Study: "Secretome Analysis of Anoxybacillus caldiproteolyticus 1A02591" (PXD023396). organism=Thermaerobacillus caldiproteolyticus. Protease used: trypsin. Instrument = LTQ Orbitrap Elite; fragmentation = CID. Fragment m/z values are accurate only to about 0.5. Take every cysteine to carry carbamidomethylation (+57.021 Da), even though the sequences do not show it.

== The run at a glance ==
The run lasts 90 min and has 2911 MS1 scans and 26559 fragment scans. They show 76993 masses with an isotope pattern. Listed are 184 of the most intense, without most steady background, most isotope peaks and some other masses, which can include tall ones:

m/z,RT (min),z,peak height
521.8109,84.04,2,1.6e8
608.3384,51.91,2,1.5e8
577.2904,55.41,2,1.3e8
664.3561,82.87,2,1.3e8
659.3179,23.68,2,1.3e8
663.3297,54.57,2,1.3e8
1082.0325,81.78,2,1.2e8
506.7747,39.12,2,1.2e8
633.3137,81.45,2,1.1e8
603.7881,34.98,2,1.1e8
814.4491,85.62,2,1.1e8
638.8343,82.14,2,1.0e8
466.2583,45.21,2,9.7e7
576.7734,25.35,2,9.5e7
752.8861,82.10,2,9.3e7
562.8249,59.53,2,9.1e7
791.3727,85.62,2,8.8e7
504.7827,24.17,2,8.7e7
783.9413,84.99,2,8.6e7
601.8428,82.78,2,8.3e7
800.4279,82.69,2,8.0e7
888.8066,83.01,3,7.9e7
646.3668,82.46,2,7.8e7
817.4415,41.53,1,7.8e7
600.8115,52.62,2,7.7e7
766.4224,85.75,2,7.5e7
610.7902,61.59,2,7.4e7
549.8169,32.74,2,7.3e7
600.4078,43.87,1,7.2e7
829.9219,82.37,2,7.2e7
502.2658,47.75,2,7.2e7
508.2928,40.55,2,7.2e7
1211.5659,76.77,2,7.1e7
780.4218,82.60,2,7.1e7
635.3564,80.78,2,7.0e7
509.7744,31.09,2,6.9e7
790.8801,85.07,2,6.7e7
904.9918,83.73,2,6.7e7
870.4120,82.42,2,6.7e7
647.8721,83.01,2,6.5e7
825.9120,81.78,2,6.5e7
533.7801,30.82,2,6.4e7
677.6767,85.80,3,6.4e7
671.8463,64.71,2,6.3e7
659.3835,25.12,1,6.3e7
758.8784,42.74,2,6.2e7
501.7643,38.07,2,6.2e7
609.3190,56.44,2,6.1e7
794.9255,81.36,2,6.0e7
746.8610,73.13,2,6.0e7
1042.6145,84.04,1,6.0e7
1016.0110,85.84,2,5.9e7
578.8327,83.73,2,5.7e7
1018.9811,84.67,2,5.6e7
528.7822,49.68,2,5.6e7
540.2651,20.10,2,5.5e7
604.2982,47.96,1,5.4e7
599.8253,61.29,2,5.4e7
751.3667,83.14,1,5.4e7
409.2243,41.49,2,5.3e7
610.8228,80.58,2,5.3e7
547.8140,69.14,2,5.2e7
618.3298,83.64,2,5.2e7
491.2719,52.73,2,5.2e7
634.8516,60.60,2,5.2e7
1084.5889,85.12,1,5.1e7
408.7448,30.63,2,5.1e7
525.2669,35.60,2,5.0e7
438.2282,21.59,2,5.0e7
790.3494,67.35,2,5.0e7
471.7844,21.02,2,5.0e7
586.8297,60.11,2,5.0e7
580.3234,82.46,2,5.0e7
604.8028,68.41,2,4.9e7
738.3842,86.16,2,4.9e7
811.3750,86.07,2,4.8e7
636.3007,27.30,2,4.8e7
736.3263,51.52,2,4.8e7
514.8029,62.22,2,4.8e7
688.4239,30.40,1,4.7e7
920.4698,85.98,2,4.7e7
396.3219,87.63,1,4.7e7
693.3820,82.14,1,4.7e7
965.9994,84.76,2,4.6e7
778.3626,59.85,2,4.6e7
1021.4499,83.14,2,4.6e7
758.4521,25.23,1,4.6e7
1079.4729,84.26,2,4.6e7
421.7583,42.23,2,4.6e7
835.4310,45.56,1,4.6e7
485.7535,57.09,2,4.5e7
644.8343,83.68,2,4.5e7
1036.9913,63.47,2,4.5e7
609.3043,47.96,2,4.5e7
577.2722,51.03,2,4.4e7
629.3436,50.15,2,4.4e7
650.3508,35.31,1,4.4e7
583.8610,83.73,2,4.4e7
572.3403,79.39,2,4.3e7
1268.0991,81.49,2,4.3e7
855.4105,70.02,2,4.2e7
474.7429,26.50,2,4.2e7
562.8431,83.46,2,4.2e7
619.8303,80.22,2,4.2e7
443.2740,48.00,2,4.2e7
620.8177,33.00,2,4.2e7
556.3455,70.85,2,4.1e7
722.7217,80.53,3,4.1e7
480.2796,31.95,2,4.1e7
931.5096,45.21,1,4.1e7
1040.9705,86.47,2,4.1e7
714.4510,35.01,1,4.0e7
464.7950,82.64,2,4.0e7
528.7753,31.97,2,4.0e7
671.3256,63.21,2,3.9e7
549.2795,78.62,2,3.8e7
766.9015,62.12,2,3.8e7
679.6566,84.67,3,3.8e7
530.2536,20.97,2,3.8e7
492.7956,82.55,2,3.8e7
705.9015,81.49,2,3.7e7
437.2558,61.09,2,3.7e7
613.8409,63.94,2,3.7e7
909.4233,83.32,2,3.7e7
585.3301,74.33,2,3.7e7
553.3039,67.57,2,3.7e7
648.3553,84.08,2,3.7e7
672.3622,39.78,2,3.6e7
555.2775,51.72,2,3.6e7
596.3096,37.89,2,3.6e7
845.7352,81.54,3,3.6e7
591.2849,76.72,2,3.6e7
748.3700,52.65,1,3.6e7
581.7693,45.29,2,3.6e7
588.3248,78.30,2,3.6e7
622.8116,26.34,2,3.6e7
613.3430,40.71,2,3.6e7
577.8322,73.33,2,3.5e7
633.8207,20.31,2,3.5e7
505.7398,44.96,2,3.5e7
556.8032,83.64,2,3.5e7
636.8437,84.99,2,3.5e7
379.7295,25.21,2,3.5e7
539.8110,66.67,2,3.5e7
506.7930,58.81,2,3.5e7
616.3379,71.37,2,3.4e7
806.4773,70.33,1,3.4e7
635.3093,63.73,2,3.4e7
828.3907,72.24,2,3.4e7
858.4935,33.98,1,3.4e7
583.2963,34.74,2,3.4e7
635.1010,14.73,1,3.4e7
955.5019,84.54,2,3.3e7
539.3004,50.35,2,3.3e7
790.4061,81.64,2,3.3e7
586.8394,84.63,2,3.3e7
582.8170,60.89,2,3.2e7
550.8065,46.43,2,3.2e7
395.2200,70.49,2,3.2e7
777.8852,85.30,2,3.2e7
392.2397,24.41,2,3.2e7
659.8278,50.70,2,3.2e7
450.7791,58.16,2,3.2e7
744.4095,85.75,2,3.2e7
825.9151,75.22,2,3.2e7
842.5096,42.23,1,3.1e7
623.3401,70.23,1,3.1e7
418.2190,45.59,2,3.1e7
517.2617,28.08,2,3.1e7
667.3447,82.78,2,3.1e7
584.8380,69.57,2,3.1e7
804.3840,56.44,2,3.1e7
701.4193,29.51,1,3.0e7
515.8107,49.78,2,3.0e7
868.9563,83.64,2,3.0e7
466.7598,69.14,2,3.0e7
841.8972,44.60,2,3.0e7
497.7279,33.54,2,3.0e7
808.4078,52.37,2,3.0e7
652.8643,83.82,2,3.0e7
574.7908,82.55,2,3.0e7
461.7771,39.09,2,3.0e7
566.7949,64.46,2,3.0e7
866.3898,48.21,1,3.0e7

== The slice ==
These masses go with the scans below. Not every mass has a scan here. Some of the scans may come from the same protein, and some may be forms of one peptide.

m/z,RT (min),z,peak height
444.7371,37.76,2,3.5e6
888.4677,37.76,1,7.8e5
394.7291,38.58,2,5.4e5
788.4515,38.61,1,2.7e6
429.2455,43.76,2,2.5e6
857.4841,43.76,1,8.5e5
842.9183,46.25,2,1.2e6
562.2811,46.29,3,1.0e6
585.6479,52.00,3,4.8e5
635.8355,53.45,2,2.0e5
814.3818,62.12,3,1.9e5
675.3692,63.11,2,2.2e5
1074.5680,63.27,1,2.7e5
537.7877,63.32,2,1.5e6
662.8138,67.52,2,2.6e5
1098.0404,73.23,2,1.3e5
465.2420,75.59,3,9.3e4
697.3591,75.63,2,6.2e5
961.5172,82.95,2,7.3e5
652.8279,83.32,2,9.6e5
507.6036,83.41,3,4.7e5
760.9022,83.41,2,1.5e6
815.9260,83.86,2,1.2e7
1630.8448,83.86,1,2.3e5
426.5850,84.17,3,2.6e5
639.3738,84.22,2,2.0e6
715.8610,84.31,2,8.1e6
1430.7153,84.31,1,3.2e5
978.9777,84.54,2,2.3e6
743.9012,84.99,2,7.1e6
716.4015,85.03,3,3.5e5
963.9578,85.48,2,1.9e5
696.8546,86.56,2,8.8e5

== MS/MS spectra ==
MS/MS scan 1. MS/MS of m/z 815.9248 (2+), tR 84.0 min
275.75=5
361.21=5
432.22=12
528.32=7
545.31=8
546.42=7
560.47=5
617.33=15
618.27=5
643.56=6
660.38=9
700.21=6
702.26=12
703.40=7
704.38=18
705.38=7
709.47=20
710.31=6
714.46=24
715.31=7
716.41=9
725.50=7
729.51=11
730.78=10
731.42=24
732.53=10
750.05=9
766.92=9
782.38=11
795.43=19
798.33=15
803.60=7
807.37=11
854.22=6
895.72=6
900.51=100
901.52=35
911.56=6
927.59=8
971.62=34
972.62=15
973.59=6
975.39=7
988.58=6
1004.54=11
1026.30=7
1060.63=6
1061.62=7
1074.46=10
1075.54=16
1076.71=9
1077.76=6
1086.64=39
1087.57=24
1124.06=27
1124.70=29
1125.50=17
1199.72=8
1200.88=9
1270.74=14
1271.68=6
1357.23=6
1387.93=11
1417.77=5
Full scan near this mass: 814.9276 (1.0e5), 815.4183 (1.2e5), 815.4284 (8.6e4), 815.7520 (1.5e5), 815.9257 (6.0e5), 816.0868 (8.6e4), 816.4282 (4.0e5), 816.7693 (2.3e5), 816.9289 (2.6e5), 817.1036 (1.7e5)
Identified fragments:
m/z 560.47: y6
m/z 617.33: y7
m/z 704.38: y8
m/z 803.60: y9
m/z 900.51: y10
m/z 971.62: y11
m/z 1086.64: y12
m/z 1199.72: y13
m/z 1270.74: y14
m/z 1417.77: y15
m/z 709.47: y15++
m/z 361.21: b3
m/z 432.22: b4
m/z 545.31: b5
m/z 660.38: b6
m/z 731.42: b7
m/z 927.59: b9
m/z 750.05: y16-H2O++
m/z 528.32: b5-NH3
m/z 714.46: b7-NH3
m/z 618.27: y7 13C
m/z 705.38: y8 13C
m/z 715.31: b7-NH3 13C
m/z 732.53: b7 13C
m/z 901.52: y10 13C
m/z 972.62: y11 13C
m/z 1087.57: y12 13C
m/z 1271.68: y14 13C
Peptide matches:
#1 NVFALDAPVSGGDIGAK (prob. 99%)

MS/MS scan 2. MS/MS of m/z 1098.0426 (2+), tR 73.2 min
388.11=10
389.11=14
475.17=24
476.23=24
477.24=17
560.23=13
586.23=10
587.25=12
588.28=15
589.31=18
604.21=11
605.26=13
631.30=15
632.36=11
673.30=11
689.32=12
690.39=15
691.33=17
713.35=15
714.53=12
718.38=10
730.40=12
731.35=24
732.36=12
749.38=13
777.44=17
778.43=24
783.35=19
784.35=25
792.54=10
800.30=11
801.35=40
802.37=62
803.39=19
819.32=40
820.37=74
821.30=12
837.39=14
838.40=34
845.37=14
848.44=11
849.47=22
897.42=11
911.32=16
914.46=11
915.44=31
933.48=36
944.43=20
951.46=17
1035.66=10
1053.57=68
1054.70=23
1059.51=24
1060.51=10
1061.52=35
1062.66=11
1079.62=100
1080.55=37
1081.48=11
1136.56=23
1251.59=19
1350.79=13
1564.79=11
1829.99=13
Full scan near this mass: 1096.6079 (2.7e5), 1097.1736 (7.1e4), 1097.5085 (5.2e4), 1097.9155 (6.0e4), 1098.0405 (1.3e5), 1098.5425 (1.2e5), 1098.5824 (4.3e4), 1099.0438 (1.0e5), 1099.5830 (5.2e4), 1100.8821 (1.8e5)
Identified fragments:
m/z 588.28: y5
m/z 1136.56: y10
m/z 1251.59: y11
m/z 1350.79: y12
m/z 1564.79: y14
m/z 1829.99: y16
m/z 915.44: y16++
m/z 631.30: b5
m/z 845.37: b7
m/z 944.43: b8
m/z 1059.51: b9
m/z 475.17: a4
m/z 1060.51: b9 13C
Peptide matches:
#1 HIDHQTLVDNSFAENVIDK (prob. 99%)

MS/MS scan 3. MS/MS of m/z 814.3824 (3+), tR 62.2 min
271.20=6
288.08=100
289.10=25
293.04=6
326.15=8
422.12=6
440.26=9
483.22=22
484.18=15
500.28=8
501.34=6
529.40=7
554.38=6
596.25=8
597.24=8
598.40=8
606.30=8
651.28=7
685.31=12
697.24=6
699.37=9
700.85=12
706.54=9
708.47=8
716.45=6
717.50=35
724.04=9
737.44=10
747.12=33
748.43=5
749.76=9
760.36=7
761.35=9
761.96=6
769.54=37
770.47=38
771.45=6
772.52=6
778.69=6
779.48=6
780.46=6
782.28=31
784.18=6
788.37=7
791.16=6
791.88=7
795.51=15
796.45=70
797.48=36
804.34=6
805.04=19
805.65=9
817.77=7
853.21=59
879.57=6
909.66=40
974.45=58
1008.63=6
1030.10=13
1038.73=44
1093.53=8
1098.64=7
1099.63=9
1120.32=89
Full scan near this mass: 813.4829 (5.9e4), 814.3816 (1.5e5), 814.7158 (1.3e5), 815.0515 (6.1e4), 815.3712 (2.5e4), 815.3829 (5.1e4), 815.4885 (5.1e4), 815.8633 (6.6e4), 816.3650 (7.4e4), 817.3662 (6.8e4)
Identified fragments:
m/z 717.50: y13++
m/z 853.21: y16++
m/z 909.66: y17++
m/z 974.45: y18++
m/z 1038.73: y19++
m/z 1120.32: y20++
m/z 747.12: y20+++
m/z 737.44: b6
m/z 879.57: b8
m/z 440.26: b8++
m/z 1008.63: b9
m/z 606.30: b5-H2O
m/z 596.25: a5
m/z 782.28: y14++ or b15-H2O++
Peptide matches:
#1 AMYEELAAEGEENSGTHALYKK (prob. 90%)

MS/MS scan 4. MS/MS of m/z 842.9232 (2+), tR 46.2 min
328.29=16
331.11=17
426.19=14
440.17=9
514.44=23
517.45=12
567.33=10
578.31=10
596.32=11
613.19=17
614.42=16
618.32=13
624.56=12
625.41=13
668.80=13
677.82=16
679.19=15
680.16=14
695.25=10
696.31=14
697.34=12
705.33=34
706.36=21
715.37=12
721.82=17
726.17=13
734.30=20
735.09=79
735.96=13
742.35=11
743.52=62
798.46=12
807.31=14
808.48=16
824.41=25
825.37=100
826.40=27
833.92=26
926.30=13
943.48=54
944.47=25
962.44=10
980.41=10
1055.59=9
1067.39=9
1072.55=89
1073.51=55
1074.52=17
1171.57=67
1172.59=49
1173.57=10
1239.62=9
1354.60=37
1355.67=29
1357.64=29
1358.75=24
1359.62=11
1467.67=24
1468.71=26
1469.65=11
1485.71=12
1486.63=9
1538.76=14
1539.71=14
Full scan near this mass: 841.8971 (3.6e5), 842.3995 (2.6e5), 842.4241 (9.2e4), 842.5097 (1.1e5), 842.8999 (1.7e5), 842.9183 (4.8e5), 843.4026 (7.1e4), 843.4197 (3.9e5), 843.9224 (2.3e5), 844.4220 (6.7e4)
Identified fragments:
m/z 331.11: y3
m/z 618.32: y6
m/z 705.33: y7
m/z 943.48: y9
m/z 1072.55: y10
m/z 1171.57: y11
m/z 1357.64: y12
m/z 1485.71: y13
m/z 743.52: y13++
m/z 807.31: y14++
m/z 328.29: b3
m/z 613.19: b5
m/z 742.35: b6
m/z 980.41: b8
m/z 1067.39: b9
m/z 1239.62: b11
m/z 1354.60: b12
m/z 677.82: b12++
m/z 1467.67: b13
m/z 1538.76: b14
m/z 824.41: y8-H2O
m/z 1468.71: y13-NH3
m/z 596.32: b5-NH3
m/z 962.44: b8-H2O
m/z 825.37: b7-H2O or y8-NH3
m/z 833.92: precursor-H2O++
m/z 944.47: y9 13C
m/z 1073.51: y10 13C
m/z 1172.59: y11 13C
m/z 1355.67: b12 13C
m/z 1358.75: y12 13C
m/z 1469.65: y13-NH3 13C
m/z 1486.63: y13 13C
m/z 1539.71: b14 13C
Peptide matches:
#1 AQQWVETHSTADIAK (prob. 90%)

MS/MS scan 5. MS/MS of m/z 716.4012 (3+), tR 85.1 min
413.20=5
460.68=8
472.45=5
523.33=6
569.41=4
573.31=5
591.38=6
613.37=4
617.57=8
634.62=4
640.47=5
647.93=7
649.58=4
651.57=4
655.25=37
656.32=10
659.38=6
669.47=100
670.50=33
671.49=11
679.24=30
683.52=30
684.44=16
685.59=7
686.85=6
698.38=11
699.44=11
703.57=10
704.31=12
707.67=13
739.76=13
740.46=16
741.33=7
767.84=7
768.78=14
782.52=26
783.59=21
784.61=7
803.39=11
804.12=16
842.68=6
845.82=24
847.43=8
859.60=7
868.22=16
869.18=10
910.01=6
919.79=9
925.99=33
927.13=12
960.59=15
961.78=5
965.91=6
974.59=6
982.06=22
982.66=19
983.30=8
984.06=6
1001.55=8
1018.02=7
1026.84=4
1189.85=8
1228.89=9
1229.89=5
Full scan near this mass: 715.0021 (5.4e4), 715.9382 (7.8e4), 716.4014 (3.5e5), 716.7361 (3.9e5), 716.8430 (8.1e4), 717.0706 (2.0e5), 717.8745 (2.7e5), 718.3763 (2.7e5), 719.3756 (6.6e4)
Identified fragments:
m/z 669.47: y7
m/z 782.52: y8
m/z 919.79: y9
m/z 703.57: y13++
m/z 767.84: y14++
m/z 803.39: y15++
m/z 868.22: y16++
m/z 925.99: y17++
m/z 617.57: y17+++
m/z 982.06: y18++
m/z 655.25: y18+++
m/z 413.20: b4
m/z 613.37: b6
m/z 1001.55: b9
m/z 683.52: b12++
m/z 739.76: b13++
m/z 670.50: y7 13C
Peptide matches:
#1 IALDEAEKMNLHLPGLALAK (prob. 99%)

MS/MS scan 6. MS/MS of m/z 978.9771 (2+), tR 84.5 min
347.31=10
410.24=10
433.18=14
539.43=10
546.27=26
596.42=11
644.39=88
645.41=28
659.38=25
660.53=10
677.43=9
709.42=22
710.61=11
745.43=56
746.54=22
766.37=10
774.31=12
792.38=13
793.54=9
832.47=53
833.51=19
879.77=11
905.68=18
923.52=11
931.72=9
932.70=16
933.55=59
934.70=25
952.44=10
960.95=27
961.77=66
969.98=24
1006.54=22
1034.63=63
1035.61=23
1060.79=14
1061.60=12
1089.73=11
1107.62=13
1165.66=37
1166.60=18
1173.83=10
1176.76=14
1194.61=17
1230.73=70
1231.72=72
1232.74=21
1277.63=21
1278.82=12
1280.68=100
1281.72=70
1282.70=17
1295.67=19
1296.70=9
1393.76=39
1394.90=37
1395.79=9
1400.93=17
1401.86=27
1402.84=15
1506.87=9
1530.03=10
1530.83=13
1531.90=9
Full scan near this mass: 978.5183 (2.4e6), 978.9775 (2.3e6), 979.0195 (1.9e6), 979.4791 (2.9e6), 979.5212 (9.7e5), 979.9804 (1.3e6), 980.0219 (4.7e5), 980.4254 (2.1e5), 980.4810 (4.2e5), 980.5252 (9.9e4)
Identified fragments:
m/z 347.31: y3
m/z 644.39: y6
m/z 745.43: y7
m/z 832.47: y8
m/z 933.55: y9
m/z 1034.63: y10
m/z 1165.66: y11
m/z 1280.68: y12
m/z 1393.76: y13
m/z 1506.87: y14
m/z 677.43: b6
m/z 792.38: b7
m/z 923.52: b8
m/z 433.18: b4-H2O
m/z 546.27: b5-H2O
m/z 659.38: b6-H2O
m/z 1006.54: b9-H2O
m/z 1107.62: b10-H2O
m/z 1194.61: b11-H2O
m/z 1295.67: b12-H2O
m/z 969.98: precursor-H2O++
m/z 645.41: y6 13C
m/z 660.53: b6-H2O 13C
m/z 746.54: y7 13C
m/z 833.51: y8 13C
m/z 934.70: y9 13C
m/z 1035.61: y10 13C
m/z 1166.60: y11 13C
m/z 1281.72: y12 13C
m/z 1296.70: b12-H2O 13C
m/z 1394.90: y13 13C
Peptide matches:
#1 EGTYLIDMTTSTPSLAEK (prob. 99%)

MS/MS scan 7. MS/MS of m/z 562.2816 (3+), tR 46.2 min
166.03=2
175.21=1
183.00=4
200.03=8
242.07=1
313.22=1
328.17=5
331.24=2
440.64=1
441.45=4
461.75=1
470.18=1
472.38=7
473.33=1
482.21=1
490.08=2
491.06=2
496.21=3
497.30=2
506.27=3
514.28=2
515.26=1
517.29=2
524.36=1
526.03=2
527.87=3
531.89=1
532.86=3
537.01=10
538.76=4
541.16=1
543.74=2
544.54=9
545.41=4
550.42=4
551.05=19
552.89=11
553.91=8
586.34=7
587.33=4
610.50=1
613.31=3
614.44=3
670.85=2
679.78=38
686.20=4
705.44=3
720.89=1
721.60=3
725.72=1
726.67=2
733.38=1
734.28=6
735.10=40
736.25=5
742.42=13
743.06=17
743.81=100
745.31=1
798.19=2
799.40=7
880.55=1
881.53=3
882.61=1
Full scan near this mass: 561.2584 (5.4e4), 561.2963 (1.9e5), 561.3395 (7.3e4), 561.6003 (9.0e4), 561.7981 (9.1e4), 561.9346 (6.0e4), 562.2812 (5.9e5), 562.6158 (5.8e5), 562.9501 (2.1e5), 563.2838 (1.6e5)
Same neutral mass as scan 4, in a different charge state and at about the same time. The peaks in common include that scan's b3, b5, b6, y7 and y13++.
Identified fragments:
m/z 705.44: y7
m/z 472.38: y9++
m/z 537.01: y10++
m/z 586.34: y11++
m/z 679.78: y12++
m/z 743.81: y13++
m/z 200.03: b2
m/z 328.17: b3
m/z 514.28: b4
m/z 613.31: b5
m/z 742.42: b6
m/z 183.00: b2-NH3
Peptide matches:
#1 AQQWVETHSTADIAK (prob. 99%)

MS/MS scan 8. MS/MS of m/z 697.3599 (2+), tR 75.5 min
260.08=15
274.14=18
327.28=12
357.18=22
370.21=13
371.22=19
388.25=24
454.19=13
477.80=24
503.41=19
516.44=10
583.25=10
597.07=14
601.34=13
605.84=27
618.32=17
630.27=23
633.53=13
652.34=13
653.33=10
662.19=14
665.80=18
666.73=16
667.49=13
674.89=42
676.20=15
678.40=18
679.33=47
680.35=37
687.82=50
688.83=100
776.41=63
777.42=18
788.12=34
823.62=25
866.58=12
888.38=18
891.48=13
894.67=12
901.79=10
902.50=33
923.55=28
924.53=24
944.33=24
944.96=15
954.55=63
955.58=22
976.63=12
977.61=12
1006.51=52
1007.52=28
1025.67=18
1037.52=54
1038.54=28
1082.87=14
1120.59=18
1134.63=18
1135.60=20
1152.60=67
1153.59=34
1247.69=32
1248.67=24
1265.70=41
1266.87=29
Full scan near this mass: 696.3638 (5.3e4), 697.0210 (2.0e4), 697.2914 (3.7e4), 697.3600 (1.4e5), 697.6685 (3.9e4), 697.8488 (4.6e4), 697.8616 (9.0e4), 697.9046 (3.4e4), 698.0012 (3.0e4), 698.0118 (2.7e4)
Identified fragments:
m/z 388.25: y3
m/z 503.41: y4
m/z 776.41: y6
m/z 923.55: y7
m/z 1037.52: y8
m/z 1152.60: y9
m/z 1265.70: y10
m/z 633.53: y10++
m/z 357.18: b3
m/z 618.32: b5
m/z 891.48: b7
m/z 1006.51: b8
m/z 1134.63: b9
m/z 1247.69: b10
m/z 370.21: y3-H2O
m/z 1135.60: y9-NH3
m/z 454.19: b4-NH3
m/z 601.34: b5-NH3
m/z 688.83: precursor-H2O++
m/z 777.42: y6 13C
m/z 1007.52: b8 13C
m/z 1038.54: y8 13C
m/z 1153.59: y9 13C
m/z 1266.87: y10 13C
Peptide matches:
#1 KIDNFSWDQLK (prob. 99%)

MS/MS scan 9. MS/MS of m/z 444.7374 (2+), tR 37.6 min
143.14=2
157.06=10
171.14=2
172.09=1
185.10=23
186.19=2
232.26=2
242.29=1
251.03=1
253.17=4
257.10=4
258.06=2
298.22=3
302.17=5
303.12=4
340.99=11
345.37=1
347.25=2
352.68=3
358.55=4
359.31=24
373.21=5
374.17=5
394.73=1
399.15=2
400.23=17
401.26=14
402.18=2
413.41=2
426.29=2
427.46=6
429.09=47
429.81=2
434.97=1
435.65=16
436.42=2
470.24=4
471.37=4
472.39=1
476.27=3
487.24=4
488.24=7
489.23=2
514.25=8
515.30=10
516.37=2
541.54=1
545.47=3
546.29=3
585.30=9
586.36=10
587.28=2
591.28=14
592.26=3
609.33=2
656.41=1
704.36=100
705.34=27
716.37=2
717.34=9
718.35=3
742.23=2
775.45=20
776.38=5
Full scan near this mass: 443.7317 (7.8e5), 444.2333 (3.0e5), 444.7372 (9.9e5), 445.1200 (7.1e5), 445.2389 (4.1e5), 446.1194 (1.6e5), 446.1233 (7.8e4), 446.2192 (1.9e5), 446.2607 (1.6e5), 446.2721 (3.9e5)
Identified fragments:
m/z 476.27: y4
m/z 591.28: y5
m/z 704.36: y6
m/z 352.68: y6++
m/z 775.45: y7
m/z 185.10: b2
m/z 298.22: b3
m/z 157.06: a2
m/z 514.25: a5
m/z 585.30: a6
m/z 435.65: precursor-H2O++
m/z 592.26: y5 13C
m/z 705.34: y6 13C
m/z 776.38: y7 13C
Peptide matches:
#1 IALDEAEK (prob. 99%)

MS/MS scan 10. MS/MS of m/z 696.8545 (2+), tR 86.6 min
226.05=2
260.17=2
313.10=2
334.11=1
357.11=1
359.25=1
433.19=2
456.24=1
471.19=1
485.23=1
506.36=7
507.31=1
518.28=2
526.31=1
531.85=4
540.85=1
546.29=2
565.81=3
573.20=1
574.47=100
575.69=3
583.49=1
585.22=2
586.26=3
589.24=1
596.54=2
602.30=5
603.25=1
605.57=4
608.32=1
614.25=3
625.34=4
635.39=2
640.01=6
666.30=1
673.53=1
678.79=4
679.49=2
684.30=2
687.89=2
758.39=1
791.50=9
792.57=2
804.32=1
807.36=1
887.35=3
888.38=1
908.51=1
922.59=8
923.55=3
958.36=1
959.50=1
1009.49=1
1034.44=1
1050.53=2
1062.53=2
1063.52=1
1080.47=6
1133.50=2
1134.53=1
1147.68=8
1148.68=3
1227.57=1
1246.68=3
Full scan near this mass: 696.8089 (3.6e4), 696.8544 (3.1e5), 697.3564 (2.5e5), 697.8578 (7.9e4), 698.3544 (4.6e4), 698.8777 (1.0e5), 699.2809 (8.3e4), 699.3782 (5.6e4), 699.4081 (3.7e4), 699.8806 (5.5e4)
Identified fragments:
m/z 506.36: y4
m/z 791.50: y7
m/z 922.59: y8
m/z 1147.68: y10
m/z 574.47: y10++
m/z 640.01: y11++
m/z 602.30: b6
m/z 887.35: b9
m/z 1133.50: b11
m/z 1246.68: b12
m/z 684.30: b7-NH3
m/z 507.31: y4 13C
m/z 603.25: b6 13C
m/z 792.57: y7 13C
m/z 888.38: b9 13C
m/z 923.55: y8 13C
m/z 1134.53: b11 13C
m/z 1148.68: y10 13C
Peptide matches:
#1 GGMPQMVGEFVLK (prob. 99%)

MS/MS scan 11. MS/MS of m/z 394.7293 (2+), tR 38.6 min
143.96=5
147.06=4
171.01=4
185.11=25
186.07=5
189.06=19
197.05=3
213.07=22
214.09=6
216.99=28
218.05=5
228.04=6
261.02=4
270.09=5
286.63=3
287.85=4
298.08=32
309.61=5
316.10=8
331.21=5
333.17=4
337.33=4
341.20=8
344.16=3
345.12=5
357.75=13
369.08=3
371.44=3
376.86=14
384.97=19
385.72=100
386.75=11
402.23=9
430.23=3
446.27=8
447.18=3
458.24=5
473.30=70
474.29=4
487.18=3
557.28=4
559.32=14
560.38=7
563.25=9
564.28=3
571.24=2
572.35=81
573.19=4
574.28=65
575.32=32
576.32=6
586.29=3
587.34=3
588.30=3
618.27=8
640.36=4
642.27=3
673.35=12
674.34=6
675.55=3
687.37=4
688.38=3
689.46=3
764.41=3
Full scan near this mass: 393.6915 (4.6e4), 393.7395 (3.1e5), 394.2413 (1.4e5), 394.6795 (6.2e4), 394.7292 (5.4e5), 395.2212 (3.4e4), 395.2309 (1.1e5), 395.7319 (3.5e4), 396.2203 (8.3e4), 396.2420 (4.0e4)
Identified fragments:
m/z 147.06: y1
m/z 218.05: y2
m/z 331.21: y3
m/z 402.23: y4
m/z 473.30: y5
m/z 572.35: y6
m/z 673.35: y7
m/z 216.99: b2
m/z 316.10: b3
m/z 458.24: b5
m/z 571.24: b6
m/z 642.27: b7
m/z 298.08: b3-H2O
m/z 369.08: b4-H2O
m/z 189.06: a2
m/z 430.23: a5
m/z 385.72: precursor-H2O++
m/z 474.29: y5 13C
m/z 573.19: y6 13C
m/z 674.34: y7 13C
Peptide matches:
#1 DTVAALAK (prob. 99%)

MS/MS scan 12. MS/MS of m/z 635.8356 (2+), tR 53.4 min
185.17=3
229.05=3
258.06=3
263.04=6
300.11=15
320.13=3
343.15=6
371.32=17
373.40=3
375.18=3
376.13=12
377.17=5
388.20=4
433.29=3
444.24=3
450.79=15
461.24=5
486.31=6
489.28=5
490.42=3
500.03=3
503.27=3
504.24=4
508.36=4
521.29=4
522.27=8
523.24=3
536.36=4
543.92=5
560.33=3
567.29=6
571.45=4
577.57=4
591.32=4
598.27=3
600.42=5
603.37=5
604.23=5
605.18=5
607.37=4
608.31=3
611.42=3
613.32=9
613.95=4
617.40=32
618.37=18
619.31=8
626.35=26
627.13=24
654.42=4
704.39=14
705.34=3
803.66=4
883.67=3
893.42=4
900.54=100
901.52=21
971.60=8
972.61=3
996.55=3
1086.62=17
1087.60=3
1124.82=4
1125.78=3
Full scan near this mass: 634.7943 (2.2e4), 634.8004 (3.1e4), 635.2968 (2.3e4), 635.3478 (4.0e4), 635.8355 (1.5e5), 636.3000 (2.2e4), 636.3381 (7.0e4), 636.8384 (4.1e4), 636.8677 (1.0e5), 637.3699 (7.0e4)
Against scan 1, this peptide measures about 360.18 Da lighter. The peaks in common include scan 1's y6, y7, y8, y10, y11 and y12. Shifted by that mass: that scan's b5 to 185.17 (b2 here), b6 to 300.11 (b3 here), b9 to 567.29 (b6 here).
Identified fragments:
m/z 388.20: y4
m/z 503.27: y5
m/z 560.33: y6
m/z 617.40: y7
m/z 704.39: y8
m/z 900.54: y10
m/z 450.79: y10++
m/z 971.60: y11
m/z 1086.62: y12
m/z 543.92: y12++
m/z 185.17: b2
m/z 300.11: b3
m/z 567.29: b6
m/z 654.42: b7
m/z 996.55: b11
m/z 371.32: b4 or y4-NH3
m/z 705.34: y8 13C
m/z 901.52: y10 13C
m/z 972.61: y11 13C
m/z 1087.60: y12 13C
Peptide matches:
#1 ALDAPVSGGDIGAK (prob. 99%)

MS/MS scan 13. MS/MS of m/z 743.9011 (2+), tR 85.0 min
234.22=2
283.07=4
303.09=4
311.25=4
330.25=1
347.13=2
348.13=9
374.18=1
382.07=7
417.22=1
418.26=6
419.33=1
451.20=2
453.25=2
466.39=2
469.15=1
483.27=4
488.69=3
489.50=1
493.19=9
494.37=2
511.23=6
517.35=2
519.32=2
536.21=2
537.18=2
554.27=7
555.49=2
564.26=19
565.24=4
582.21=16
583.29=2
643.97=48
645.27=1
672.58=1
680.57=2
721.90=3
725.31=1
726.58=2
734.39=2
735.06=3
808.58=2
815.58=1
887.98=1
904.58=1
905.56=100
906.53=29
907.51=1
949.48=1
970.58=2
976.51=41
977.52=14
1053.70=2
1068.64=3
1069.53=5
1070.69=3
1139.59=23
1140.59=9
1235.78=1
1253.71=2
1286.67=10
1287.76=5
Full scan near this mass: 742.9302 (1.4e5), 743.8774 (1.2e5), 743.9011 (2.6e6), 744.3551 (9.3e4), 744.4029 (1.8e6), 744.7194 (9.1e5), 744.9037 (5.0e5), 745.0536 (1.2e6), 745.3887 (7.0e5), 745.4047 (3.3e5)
Identified fragments:
m/z 418.26: y4
m/z 517.35: y5
m/z 905.56: y8
m/z 453.25: y8++
m/z 976.51: y9
m/z 488.69: y9++
m/z 1139.59: y10
m/z 1286.67: y11
m/z 643.97: y11++
m/z 348.13: b3
m/z 511.23: b4
m/z 582.21: b5
m/z 1069.53: b9
m/z 1140.59: b10
m/z 493.19: b4-H2O
m/z 564.26: b5-H2O
m/z 483.27: a4
m/z 554.27: a5
m/z 735.06: precursor-H2O++
m/z 419.33: y4 13C
m/z 494.37: b4-H2O 13C
m/z 583.29: b5 13C
m/z 906.53: y8 13C
m/z 977.52: y9 13C
m/z 1070.69: b9 13C
m/z 1287.76: y11 13C
Peptide matches:
#1 SIFYAPQYVALSK (prob. 99%)

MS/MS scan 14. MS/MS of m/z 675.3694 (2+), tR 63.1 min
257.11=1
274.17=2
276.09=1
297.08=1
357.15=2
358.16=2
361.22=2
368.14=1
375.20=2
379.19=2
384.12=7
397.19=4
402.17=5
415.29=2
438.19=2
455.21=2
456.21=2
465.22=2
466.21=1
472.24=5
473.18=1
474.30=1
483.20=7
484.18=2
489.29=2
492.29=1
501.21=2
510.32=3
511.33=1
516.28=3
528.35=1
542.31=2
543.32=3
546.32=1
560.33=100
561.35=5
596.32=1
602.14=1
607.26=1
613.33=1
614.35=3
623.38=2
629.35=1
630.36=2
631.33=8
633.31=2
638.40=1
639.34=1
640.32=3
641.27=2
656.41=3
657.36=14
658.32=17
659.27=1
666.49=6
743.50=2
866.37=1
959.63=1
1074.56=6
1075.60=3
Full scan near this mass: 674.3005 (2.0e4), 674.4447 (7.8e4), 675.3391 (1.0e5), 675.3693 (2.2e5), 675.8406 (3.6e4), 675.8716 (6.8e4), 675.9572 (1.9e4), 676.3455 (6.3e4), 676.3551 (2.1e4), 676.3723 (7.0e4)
Identified fragments:
m/z 666.49: precursor-H2O++
Peptide matches:
#1 FKDTDIQLIEK (prob. 90%)

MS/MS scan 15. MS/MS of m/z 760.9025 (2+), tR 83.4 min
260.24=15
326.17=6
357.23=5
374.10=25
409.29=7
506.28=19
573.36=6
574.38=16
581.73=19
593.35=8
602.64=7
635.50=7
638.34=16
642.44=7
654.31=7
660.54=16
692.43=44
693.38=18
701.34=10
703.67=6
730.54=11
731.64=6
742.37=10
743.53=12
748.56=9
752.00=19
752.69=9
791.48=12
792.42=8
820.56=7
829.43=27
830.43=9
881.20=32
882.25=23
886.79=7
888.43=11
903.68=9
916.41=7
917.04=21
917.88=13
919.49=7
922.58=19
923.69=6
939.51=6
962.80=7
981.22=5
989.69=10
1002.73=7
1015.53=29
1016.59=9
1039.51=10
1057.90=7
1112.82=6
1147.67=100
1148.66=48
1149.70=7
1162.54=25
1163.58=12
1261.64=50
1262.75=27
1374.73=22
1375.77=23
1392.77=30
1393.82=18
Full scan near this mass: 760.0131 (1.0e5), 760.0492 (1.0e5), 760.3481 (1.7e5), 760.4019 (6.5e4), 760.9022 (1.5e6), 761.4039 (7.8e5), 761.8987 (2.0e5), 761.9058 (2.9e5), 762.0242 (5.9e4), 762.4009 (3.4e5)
Relative to scan 10, this peptide measures about 128.10 Da heavier. The peaks in common include that scan's y4, y7, y8, y10 and y10++. Moved by the same mass: that scan's b9 to 1015.53 (b10 here), b11 to 1261.64 (b12 here), b12 to 1374.73 (b13 here).
Identified fragments:
m/z 260.24: y2
m/z 506.28: y4
m/z 635.50: y5
m/z 692.43: y6
m/z 791.48: y7
m/z 922.58: y8
m/z 1147.67: y10
m/z 574.38: y10++
m/z 1392.77: y13
m/z 374.10: b4
m/z 829.43: b8
m/z 1015.53: b10
m/z 1162.54: b11
m/z 1261.64: b12
m/z 1374.73: b13
m/z 1375.77: y13-NH3
m/z 357.23: b4-NH3
m/z 752.00: precursor-H2O++
m/z 693.38: y6 13C
m/z 792.42: y7 13C
m/z 830.43: b8 13C
m/z 923.69: y8 13C
m/z 1016.59: b10 13C
m/z 1148.66: y10 13C
m/z 1163.58: b11 13C
m/z 1262.75: b12 13C
m/z 1393.82: y13 13C
Peptide matches:
#1 KGGMPQMVGEFVLK (prob. 99%)

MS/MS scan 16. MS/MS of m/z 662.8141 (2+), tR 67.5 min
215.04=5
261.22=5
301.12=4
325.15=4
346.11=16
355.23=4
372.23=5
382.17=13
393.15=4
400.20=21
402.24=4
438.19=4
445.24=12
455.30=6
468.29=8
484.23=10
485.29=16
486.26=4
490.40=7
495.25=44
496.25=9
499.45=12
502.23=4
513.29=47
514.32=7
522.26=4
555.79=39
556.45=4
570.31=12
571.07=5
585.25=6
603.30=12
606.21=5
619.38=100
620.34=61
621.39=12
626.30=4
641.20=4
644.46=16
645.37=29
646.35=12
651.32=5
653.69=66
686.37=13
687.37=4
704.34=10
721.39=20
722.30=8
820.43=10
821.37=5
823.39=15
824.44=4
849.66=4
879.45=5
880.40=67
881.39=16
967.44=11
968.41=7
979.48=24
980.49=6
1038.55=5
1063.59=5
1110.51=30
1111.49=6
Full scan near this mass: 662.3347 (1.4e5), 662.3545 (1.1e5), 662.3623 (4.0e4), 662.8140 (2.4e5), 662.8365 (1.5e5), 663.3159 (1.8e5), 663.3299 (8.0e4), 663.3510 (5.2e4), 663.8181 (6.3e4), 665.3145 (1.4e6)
Identified fragments:
m/z 393.15: y3
m/z 522.26: y4
m/z 651.32: y5
m/z 823.39: y7
m/z 880.40: y8
m/z 979.48: y9
m/z 490.40: y9++
m/z 1110.51: y10
m/z 555.79: y10++
m/z 215.04: b2
m/z 346.11: b3
m/z 445.24: b4
m/z 502.23: b5
m/z 603.30: y11-H2O++
m/z 484.23: b5-H2O
m/z 485.29: b5-NH3
m/z 653.69: precursor-H2O++
m/z 486.26: b5-NH3 13C
m/z 824.44: y7 13C
m/z 881.39: y8 13C
m/z 980.49: y9 13C
m/z 1111.49: y10 13C
Peptide matches:
#1 TIMVGGDEEAFR (prob. 99%)

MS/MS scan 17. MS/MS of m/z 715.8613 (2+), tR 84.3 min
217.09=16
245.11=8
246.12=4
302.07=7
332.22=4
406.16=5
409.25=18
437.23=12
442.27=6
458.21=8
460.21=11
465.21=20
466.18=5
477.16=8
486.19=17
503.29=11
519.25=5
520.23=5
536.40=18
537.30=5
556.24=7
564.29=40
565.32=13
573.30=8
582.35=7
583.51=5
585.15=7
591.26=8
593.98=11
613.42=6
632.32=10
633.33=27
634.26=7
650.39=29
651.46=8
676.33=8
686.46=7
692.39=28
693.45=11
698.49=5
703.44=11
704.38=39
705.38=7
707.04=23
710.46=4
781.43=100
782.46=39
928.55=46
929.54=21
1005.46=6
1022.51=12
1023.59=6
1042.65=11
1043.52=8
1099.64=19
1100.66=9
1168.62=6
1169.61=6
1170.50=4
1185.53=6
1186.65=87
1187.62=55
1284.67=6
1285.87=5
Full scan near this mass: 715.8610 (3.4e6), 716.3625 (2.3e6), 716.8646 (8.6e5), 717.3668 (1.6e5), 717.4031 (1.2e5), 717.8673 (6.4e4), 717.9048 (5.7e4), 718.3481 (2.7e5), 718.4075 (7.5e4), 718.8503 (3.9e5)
Identified fragments:
m/z 409.25: y3
m/z 556.24: y4
m/z 613.42: y5
m/z 710.46: y6
m/z 781.43: y7
m/z 928.55: y8
m/z 1042.65: y9
m/z 1099.64: y10
m/z 1186.65: y11
m/z 593.98: y11++
m/z 245.11: b2
m/z 332.22: b3
m/z 503.29: b5
m/z 650.39: b6
m/z 1022.51: b10
m/z 1185.53: b11
m/z 1284.67: b12
m/z 692.39: y6-H2O
m/z 486.19: b5-NH3
m/z 632.32: b6-H2O
m/z 633.33: b6-NH3
m/z 703.44: b7-H2O
m/z 704.38: b7-NH3
m/z 1005.46: b10-NH3
m/z 217.09: a2
m/z 707.04: precursor-H2O++
m/z 634.26: b6-NH3 13C
m/z 651.46: b6 13C
m/z 705.38: b7-NH3 13C
m/z 782.46: y7 13C
m/z 929.54: y8 13C
m/z 1023.59: b10 13C
m/z 1043.52: y9 13C
m/z 1100.66: y10 13C
m/z 1187.62: y11 13C
m/z 1285.87: b12 13C
Peptide matches:
#1 MISGNFAPGFYVK (prob. 99%)

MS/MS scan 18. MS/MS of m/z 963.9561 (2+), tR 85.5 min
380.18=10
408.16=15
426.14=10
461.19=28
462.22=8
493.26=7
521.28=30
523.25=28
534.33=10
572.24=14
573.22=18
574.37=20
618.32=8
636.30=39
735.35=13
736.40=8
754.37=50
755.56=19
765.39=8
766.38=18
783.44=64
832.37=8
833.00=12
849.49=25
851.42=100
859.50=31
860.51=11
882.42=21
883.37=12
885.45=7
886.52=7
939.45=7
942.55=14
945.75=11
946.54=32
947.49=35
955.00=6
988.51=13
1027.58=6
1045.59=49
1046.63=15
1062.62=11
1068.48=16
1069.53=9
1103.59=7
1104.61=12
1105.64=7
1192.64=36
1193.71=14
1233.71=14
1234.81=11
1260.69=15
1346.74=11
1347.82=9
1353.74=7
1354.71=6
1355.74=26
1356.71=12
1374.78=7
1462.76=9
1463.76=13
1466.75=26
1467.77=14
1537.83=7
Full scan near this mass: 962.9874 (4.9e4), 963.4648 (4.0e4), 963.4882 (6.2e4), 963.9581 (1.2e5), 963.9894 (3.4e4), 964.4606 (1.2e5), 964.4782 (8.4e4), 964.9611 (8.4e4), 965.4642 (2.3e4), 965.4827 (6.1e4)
Identified fragments:
m/z 461.19: y4
m/z 574.37: y5
m/z 859.50: y8
m/z 988.51: y9
m/z 1045.59: y10
m/z 523.25: y10++
m/z 1192.64: y11
m/z 1355.74: y12
m/z 572.24: b5
m/z 735.35: b6
m/z 882.42: b7
m/z 939.45: b8
m/z 1068.48: b9
m/z 1353.74: b12
m/z 1466.75: b13
m/z 1537.83: b14
m/z 1027.58: y10-H2O
m/z 783.44: y14-H2O++
m/z 955.00: precursor-H2O++
m/z 462.22: y4 13C
m/z 860.51: y8 13C
m/z 883.37: b7 13C
m/z 1046.63: y10 13C
m/z 1069.53: b9 13C
m/z 1193.71: y11 13C
m/z 1354.71: b12 13C
m/z 1356.71: y12 13C
m/z 1467.77: b13 13C
Peptide matches:
#1 DVEEVYFGEN[Deamidated]GLIANTR (prob. 95%)

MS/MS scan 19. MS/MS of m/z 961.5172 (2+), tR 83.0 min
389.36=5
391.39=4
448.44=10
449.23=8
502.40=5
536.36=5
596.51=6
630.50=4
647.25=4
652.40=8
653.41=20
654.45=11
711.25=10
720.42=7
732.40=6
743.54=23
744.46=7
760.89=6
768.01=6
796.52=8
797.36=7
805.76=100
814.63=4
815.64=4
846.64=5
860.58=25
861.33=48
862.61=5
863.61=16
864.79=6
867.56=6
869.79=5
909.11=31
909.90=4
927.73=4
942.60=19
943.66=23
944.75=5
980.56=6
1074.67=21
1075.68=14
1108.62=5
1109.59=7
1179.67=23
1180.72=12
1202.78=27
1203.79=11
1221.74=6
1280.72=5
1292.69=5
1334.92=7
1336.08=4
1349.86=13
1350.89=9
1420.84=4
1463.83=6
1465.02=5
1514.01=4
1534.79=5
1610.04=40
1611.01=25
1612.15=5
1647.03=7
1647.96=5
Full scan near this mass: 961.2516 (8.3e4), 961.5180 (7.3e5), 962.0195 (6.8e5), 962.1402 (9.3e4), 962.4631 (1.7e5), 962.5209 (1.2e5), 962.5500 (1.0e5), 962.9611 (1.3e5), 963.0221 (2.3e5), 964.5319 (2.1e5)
Identified fragments:
m/z 389.36: y3
m/z 502.40: y4
m/z 630.50: y5
m/z 743.54: y6
m/z 1074.67: y9
m/z 1202.78: y10
m/z 1349.86: y11
m/z 1610.04: y13
m/z 805.76: y13++
m/z 869.79: y14++
m/z 720.42: b6
m/z 1179.67: b10
m/z 1292.69: b11
m/z 1420.84: b12
m/z 711.25: b12++
m/z 1647.03: b14
m/z 942.60: y8-NH3
m/z 796.52: y13-H2O++
m/z 860.58: y14-H2O++
m/z 744.46: y6 13C
m/z 1075.68: y9 13C
m/z 1180.72: b10 13C
m/z 1203.79: y10 13C
m/z 1350.89: y11 13C
m/z 1611.01: y13 13C
m/z 1647.96: b14 13C
Peptide matches:
#1 AIQPYFKDTDIQLIEK (prob. 99%)

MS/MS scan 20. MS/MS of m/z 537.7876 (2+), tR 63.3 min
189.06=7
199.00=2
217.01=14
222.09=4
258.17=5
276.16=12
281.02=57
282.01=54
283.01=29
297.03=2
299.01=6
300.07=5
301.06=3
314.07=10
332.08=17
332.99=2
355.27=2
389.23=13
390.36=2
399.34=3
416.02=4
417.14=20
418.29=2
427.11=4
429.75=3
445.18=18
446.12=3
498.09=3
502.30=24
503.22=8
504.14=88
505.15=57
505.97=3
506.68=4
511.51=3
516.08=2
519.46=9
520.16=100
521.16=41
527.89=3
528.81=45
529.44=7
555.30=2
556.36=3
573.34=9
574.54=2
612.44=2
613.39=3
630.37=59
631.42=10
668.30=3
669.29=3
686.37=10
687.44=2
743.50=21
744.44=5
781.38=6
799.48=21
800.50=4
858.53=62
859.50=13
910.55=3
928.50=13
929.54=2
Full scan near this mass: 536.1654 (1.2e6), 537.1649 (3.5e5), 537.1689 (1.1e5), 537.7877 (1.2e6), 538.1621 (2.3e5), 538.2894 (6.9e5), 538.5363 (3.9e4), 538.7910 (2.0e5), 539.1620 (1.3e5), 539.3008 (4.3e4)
Compared with scan 19, the neutral mass is about 847.46 Da lighter. Shared peaks include that scan's y3, y4, y5 and y6. Moved by the same mass: that scan's b10 to 332.08 (b3 here), b11 to 445.18 (b4 here), b12 to 573.34 (b5 here), b14 to 799.48 (b7 here).
Identified fragments:
m/z 276.16: y2
m/z 389.23: y3
m/z 502.30: y4
m/z 630.37: y5
m/z 743.50: y6
m/z 858.53: y7
m/z 429.75: y7++
m/z 217.01: b2
m/z 332.08: b3
m/z 445.18: b4
m/z 573.34: b5
m/z 686.37: b6
m/z 799.48: b7
m/z 928.50: b8
m/z 258.17: y2-H2O
m/z 612.44: y5-H2O
m/z 613.39: y5-NH3
m/z 199.00: b2-H2O
m/z 314.07: b3-H2O
m/z 427.11: b4-H2O
m/z 555.30: b5-H2O
m/z 668.30: b6-H2O
m/z 781.38: b7-H2O
m/z 910.55: b8-H2O
m/z 189.06: a2
m/z 528.81: precursor-H2O++
m/z 390.36: y3 13C
m/z 446.12: b4 13C
m/z 503.22: y4 13C
m/z 631.42: y5 13C
m/z 687.44: b6 13C
m/z 744.44: y6 13C
m/z 800.50: b7 13C
m/z 859.50: y7 13C
m/z 929.54: b8 13C
Peptide matches:
#1 DTDIQLIEK (prob. 99%)

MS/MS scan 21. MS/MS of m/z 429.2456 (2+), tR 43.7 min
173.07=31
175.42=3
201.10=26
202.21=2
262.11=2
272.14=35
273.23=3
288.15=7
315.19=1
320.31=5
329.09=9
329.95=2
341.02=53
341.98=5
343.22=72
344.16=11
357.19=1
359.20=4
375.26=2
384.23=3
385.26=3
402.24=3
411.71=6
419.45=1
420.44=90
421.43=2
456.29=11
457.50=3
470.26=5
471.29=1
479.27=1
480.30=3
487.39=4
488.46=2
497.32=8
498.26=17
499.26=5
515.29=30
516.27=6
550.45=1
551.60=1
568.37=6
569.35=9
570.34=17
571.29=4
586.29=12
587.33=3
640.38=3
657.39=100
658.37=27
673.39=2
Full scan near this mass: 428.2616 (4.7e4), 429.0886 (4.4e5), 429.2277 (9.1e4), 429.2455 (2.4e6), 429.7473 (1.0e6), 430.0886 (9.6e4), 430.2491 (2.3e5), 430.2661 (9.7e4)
Identified fragments:
m/z 272.14: y2
m/z 343.22: y3
m/z 456.29: y4
m/z 570.34: y5
m/z 657.39: y6
m/z 329.09: y6++
m/z 201.10: b2
m/z 288.15: b3
m/z 402.24: b4
m/z 515.29: b5
m/z 586.29: b6
m/z 640.38: y6-NH3
m/z 384.23: b4-H2O
m/z 497.32: b5-H2O
m/z 498.26: b5-NH3
m/z 568.37: b6-H2O
m/z 569.35: b6-NH3
m/z 173.07: a2
m/z 420.44: precursor-H2O++
m/z 499.26: b5-NH3 13C
m/z 516.27: b5 13C
m/z 571.29: y5 13C
m/z 587.33: b6 13C
m/z 658.37: y6 13C
Peptide matches:
#1 SLSNLAPR (prob. 99%)

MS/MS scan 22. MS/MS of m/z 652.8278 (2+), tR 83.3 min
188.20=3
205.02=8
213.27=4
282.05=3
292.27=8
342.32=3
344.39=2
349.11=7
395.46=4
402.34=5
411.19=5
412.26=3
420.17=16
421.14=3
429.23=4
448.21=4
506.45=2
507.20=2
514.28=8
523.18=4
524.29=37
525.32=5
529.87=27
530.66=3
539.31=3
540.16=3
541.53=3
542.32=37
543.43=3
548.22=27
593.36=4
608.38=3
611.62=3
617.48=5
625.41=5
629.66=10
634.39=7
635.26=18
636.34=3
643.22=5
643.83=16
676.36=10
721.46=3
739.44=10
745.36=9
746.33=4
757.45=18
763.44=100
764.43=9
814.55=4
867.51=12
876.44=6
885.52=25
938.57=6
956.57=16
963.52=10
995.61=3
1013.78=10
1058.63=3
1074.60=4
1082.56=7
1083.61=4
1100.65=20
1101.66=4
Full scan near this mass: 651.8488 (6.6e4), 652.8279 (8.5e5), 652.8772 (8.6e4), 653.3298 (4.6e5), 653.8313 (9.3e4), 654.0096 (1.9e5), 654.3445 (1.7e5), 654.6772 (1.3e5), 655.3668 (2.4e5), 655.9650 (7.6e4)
Identified fragments:
m/z 205.02: y1
m/z 292.27: y2
m/z 349.11: y3
m/z 420.17: y4
m/z 548.22: y6
m/z 676.36: y7
m/z 763.44: y8
m/z 876.44: y9
m/z 963.52: y10
m/z 213.27: b2
m/z 342.32: b3
m/z 429.23: b4
m/z 542.32: b5
m/z 757.45: b7
m/z 814.55: b8
m/z 885.52: b9
m/z 956.57: b10
m/z 1013.78: b11
m/z 1100.65: b12
m/z 745.36: y8-H2O
m/z 1074.60: y11-H2O
m/z 411.19: b4-H2O
m/z 524.29: b5-H2O
m/z 739.44: b7-H2O
m/z 867.51: b9-H2O
m/z 938.57: b10-H2O
m/z 995.61: b11-H2O
m/z 1082.56: b12-H2O
m/z 514.28: a5
m/z 643.83: precursor-H2O++
m/z 421.14: y4 13C
m/z 525.32: b5-H2O 13C
m/z 543.43: b5 13C
m/z 764.43: y8 13C
m/z 1101.66: b12 13C
Peptide matches:
#1 VLESISQGAAGSW (prob. 99%)

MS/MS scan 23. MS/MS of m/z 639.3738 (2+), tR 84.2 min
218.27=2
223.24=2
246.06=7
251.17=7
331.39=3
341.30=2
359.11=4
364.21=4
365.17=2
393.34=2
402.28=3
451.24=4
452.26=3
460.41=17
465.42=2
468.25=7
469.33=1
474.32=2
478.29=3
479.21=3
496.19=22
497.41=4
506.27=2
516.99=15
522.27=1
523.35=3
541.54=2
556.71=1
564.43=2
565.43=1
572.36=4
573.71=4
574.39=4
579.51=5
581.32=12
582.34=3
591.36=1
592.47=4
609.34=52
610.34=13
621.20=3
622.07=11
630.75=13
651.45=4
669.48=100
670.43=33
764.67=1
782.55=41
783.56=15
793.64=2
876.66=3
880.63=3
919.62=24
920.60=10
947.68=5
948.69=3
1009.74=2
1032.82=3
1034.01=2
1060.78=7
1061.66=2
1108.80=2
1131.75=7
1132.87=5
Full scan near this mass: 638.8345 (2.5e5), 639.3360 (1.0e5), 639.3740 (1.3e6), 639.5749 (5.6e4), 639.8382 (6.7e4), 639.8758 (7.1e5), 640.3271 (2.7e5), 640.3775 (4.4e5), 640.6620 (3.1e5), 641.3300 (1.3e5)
Relative to scan 5, this peptide measures about 869.45 Da lighter. The peaks in common include that scan's y7, y8 and y9.
Identified fragments:
m/z 402.28: y4
m/z 572.36: y6
m/z 669.48: y7
m/z 782.55: y8
m/z 919.62: y9
m/z 460.41: y9++
m/z 516.99: y10++
m/z 246.06: b2
m/z 359.11: b3
m/z 496.19: b4
m/z 609.34: b5
m/z 876.66: b8
m/z 947.68: b9
m/z 1060.78: b10
m/z 1131.75: b11
m/z 651.45: y7-H2O
m/z 478.29: b4-H2O
m/z 592.47: b5-NH3
m/z 468.25: a4
m/z 581.32: a5
m/z 630.75: precursor-H2O++
m/z 610.34: b5 13C
m/z 670.43: y7 13C
m/z 783.56: y8 13C
m/z 920.60: y9 13C
m/z 948.69: b9 13C
m/z 1061.66: b10 13C
m/z 1132.87: b11 13C
Peptide matches:
#1 MNLHLPGLALAK (prob. 99%)

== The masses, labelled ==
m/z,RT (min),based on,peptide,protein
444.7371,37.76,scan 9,IALDEAEK,3-hydroxyisobutyrate dehydrogenase (A0A7V9Z512)
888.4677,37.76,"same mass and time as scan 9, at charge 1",IALDEAEK,3-hydroxyisobutyrate dehydrogenase (A0A7V9Z512)
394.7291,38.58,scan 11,DTVAALAK,3-hydroxyisobutyrate dehydrogenase (A0A7V9Z512)
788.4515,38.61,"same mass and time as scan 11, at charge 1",DTVAALAK,3-hydroxyisobutyrate dehydrogenase (A0A7V9Z512)
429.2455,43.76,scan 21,SLSNLAPR,3-hydroxyisobutyrate dehydrogenase (A0A7V9Z512)
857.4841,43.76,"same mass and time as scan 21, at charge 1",SLSNLAPR,3-hydroxyisobutyrate dehydrogenase (A0A7V9Z512)
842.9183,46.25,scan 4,AQQWVETHSTADIAK,NitT/TauT family transport system substrate-binding protein (A0A7V9Z4H2)
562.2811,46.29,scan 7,AQQWVETHSTADIAK,NitT/TauT family transport system substrate-binding protein (A0A7V9Z4H2)
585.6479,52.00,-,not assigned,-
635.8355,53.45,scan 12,ALDAPVSGGDIGAK,3-hydroxyisobutyrate dehydrogenase (A0A7V9Z512)
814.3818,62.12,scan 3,AMYEELAAEGEENSGTHALYKK,3-hydroxyisobutyrate dehydrogenase (A0A7V9Z512)
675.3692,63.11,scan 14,FKDTDIQLIEK,NitT/TauT family transport system substrate-binding protein (A0A7V9Z4H2)
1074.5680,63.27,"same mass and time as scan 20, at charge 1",DTDIQLIEK,NitT/TauT family transport system substrate-binding protein (A0A7V9Z4H2)
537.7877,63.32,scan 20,DTDIQLIEK,NitT/TauT family transport system substrate-binding protein (A0A7V9Z4H2)
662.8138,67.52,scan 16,TIMVGGDEEAFR,3-hydroxyisobutyrate dehydrogenase (A0A7V9Z512)
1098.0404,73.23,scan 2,HIDHQTLVDNSFAENVIDK,NitT/TauT family transport system substrate-binding protein (A0A7V9Z4H2)
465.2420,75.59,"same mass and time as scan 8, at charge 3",KIDNFSWDQLK,NitT/TauT family transport system substrate-binding protein (A0A7V9Z4H2)
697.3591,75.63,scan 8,KIDNFSWDQLK,NitT/TauT family transport system substrate-binding protein (A0A7V9Z4H2)
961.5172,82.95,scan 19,AIQPYFKDTDIQLIEK,NitT/TauT family transport system substrate-binding protein (A0A7V9Z4H2)
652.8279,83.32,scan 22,VLESISQGAAGSW,3-hydroxyisobutyrate dehydrogenase (A0A7V9Z512)
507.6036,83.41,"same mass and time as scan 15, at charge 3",KGGMPQMVGEFVLK,NitT/TauT family transport system substrate-binding protein (A0A7V9Z4H2)
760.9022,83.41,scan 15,KGGMPQMVGEFVLK,NitT/TauT family transport system substrate-binding protein (A0A7V9Z4H2)
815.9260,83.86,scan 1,NVFALDAPVSGGDIGAK,3-hydroxyisobutyrate dehydrogenase (A0A7V9Z512)
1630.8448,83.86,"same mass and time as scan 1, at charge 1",NVFALDAPVSGGDIGAK,3-hydroxyisobutyrate dehydrogenase (A0A7V9Z512)
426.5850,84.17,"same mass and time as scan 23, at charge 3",MNLHLPGLALAK,3-hydroxyisobutyrate dehydrogenase (A0A7V9Z512)
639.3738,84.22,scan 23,MNLHLPGLALAK,3-hydroxyisobutyrate dehydrogenase (A0A7V9Z512)
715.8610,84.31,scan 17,MISGNFAPGFYVK,3-hydroxyisobutyrate dehydrogenase (A0A7V9Z512)
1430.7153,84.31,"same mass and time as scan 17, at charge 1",MISGNFAPGFYVK,3-hydroxyisobutyrate dehydrogenase (A0A7V9Z512)
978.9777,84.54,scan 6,EGTYLIDMTTSTPSLAEK,3-hydroxyisobutyrate dehydrogenase (A0A7V9Z512)
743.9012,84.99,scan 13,SIFYAPQYVALSK,NitT/TauT family transport system substrate-binding protein (A0A7V9Z4H2)
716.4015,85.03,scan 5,IALDEAEKMNLHLPGLALAK,3-hydroxyisobutyrate dehydrogenase (A0A7V9Z512)
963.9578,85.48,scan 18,DVEEVYFGEN[Deamidated]GLIANTR,3-hydroxyisobutyrate dehydrogenase (A0A7V9Z512)
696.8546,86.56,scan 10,GGMPQMVGEFVLK,NitT/TauT family transport system substrate-binding protein (A0A7V9Z4H2)

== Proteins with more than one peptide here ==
- Scans 1, 3, 5, 6, 9, 11, 12, 16, 17, 18, 21, 22 and 23: 13 peptides of 3-hydroxyisobutyrate dehydrogenase (HNR31_000972, A0A7V9Z512, Thermaerobacillus caldiproteolyticus). These scans cover residues 49-56, 70-104, 113-129, 134-145, 202-235 and 243-284 of its 288 residues.
- Scans 2, 4, 7, 8, 10, 13, 14, 15, 19 and 20: 9 peptides of NitT/TauT family transport system substrate-binding protein (HNR31_000644, A0A7V9Z4H2, Thermaerobacillus caldiproteolyticus). These scans cover residues 43-55, 126-136, 145-158, 249-279 and 317-335 of its 335 residues.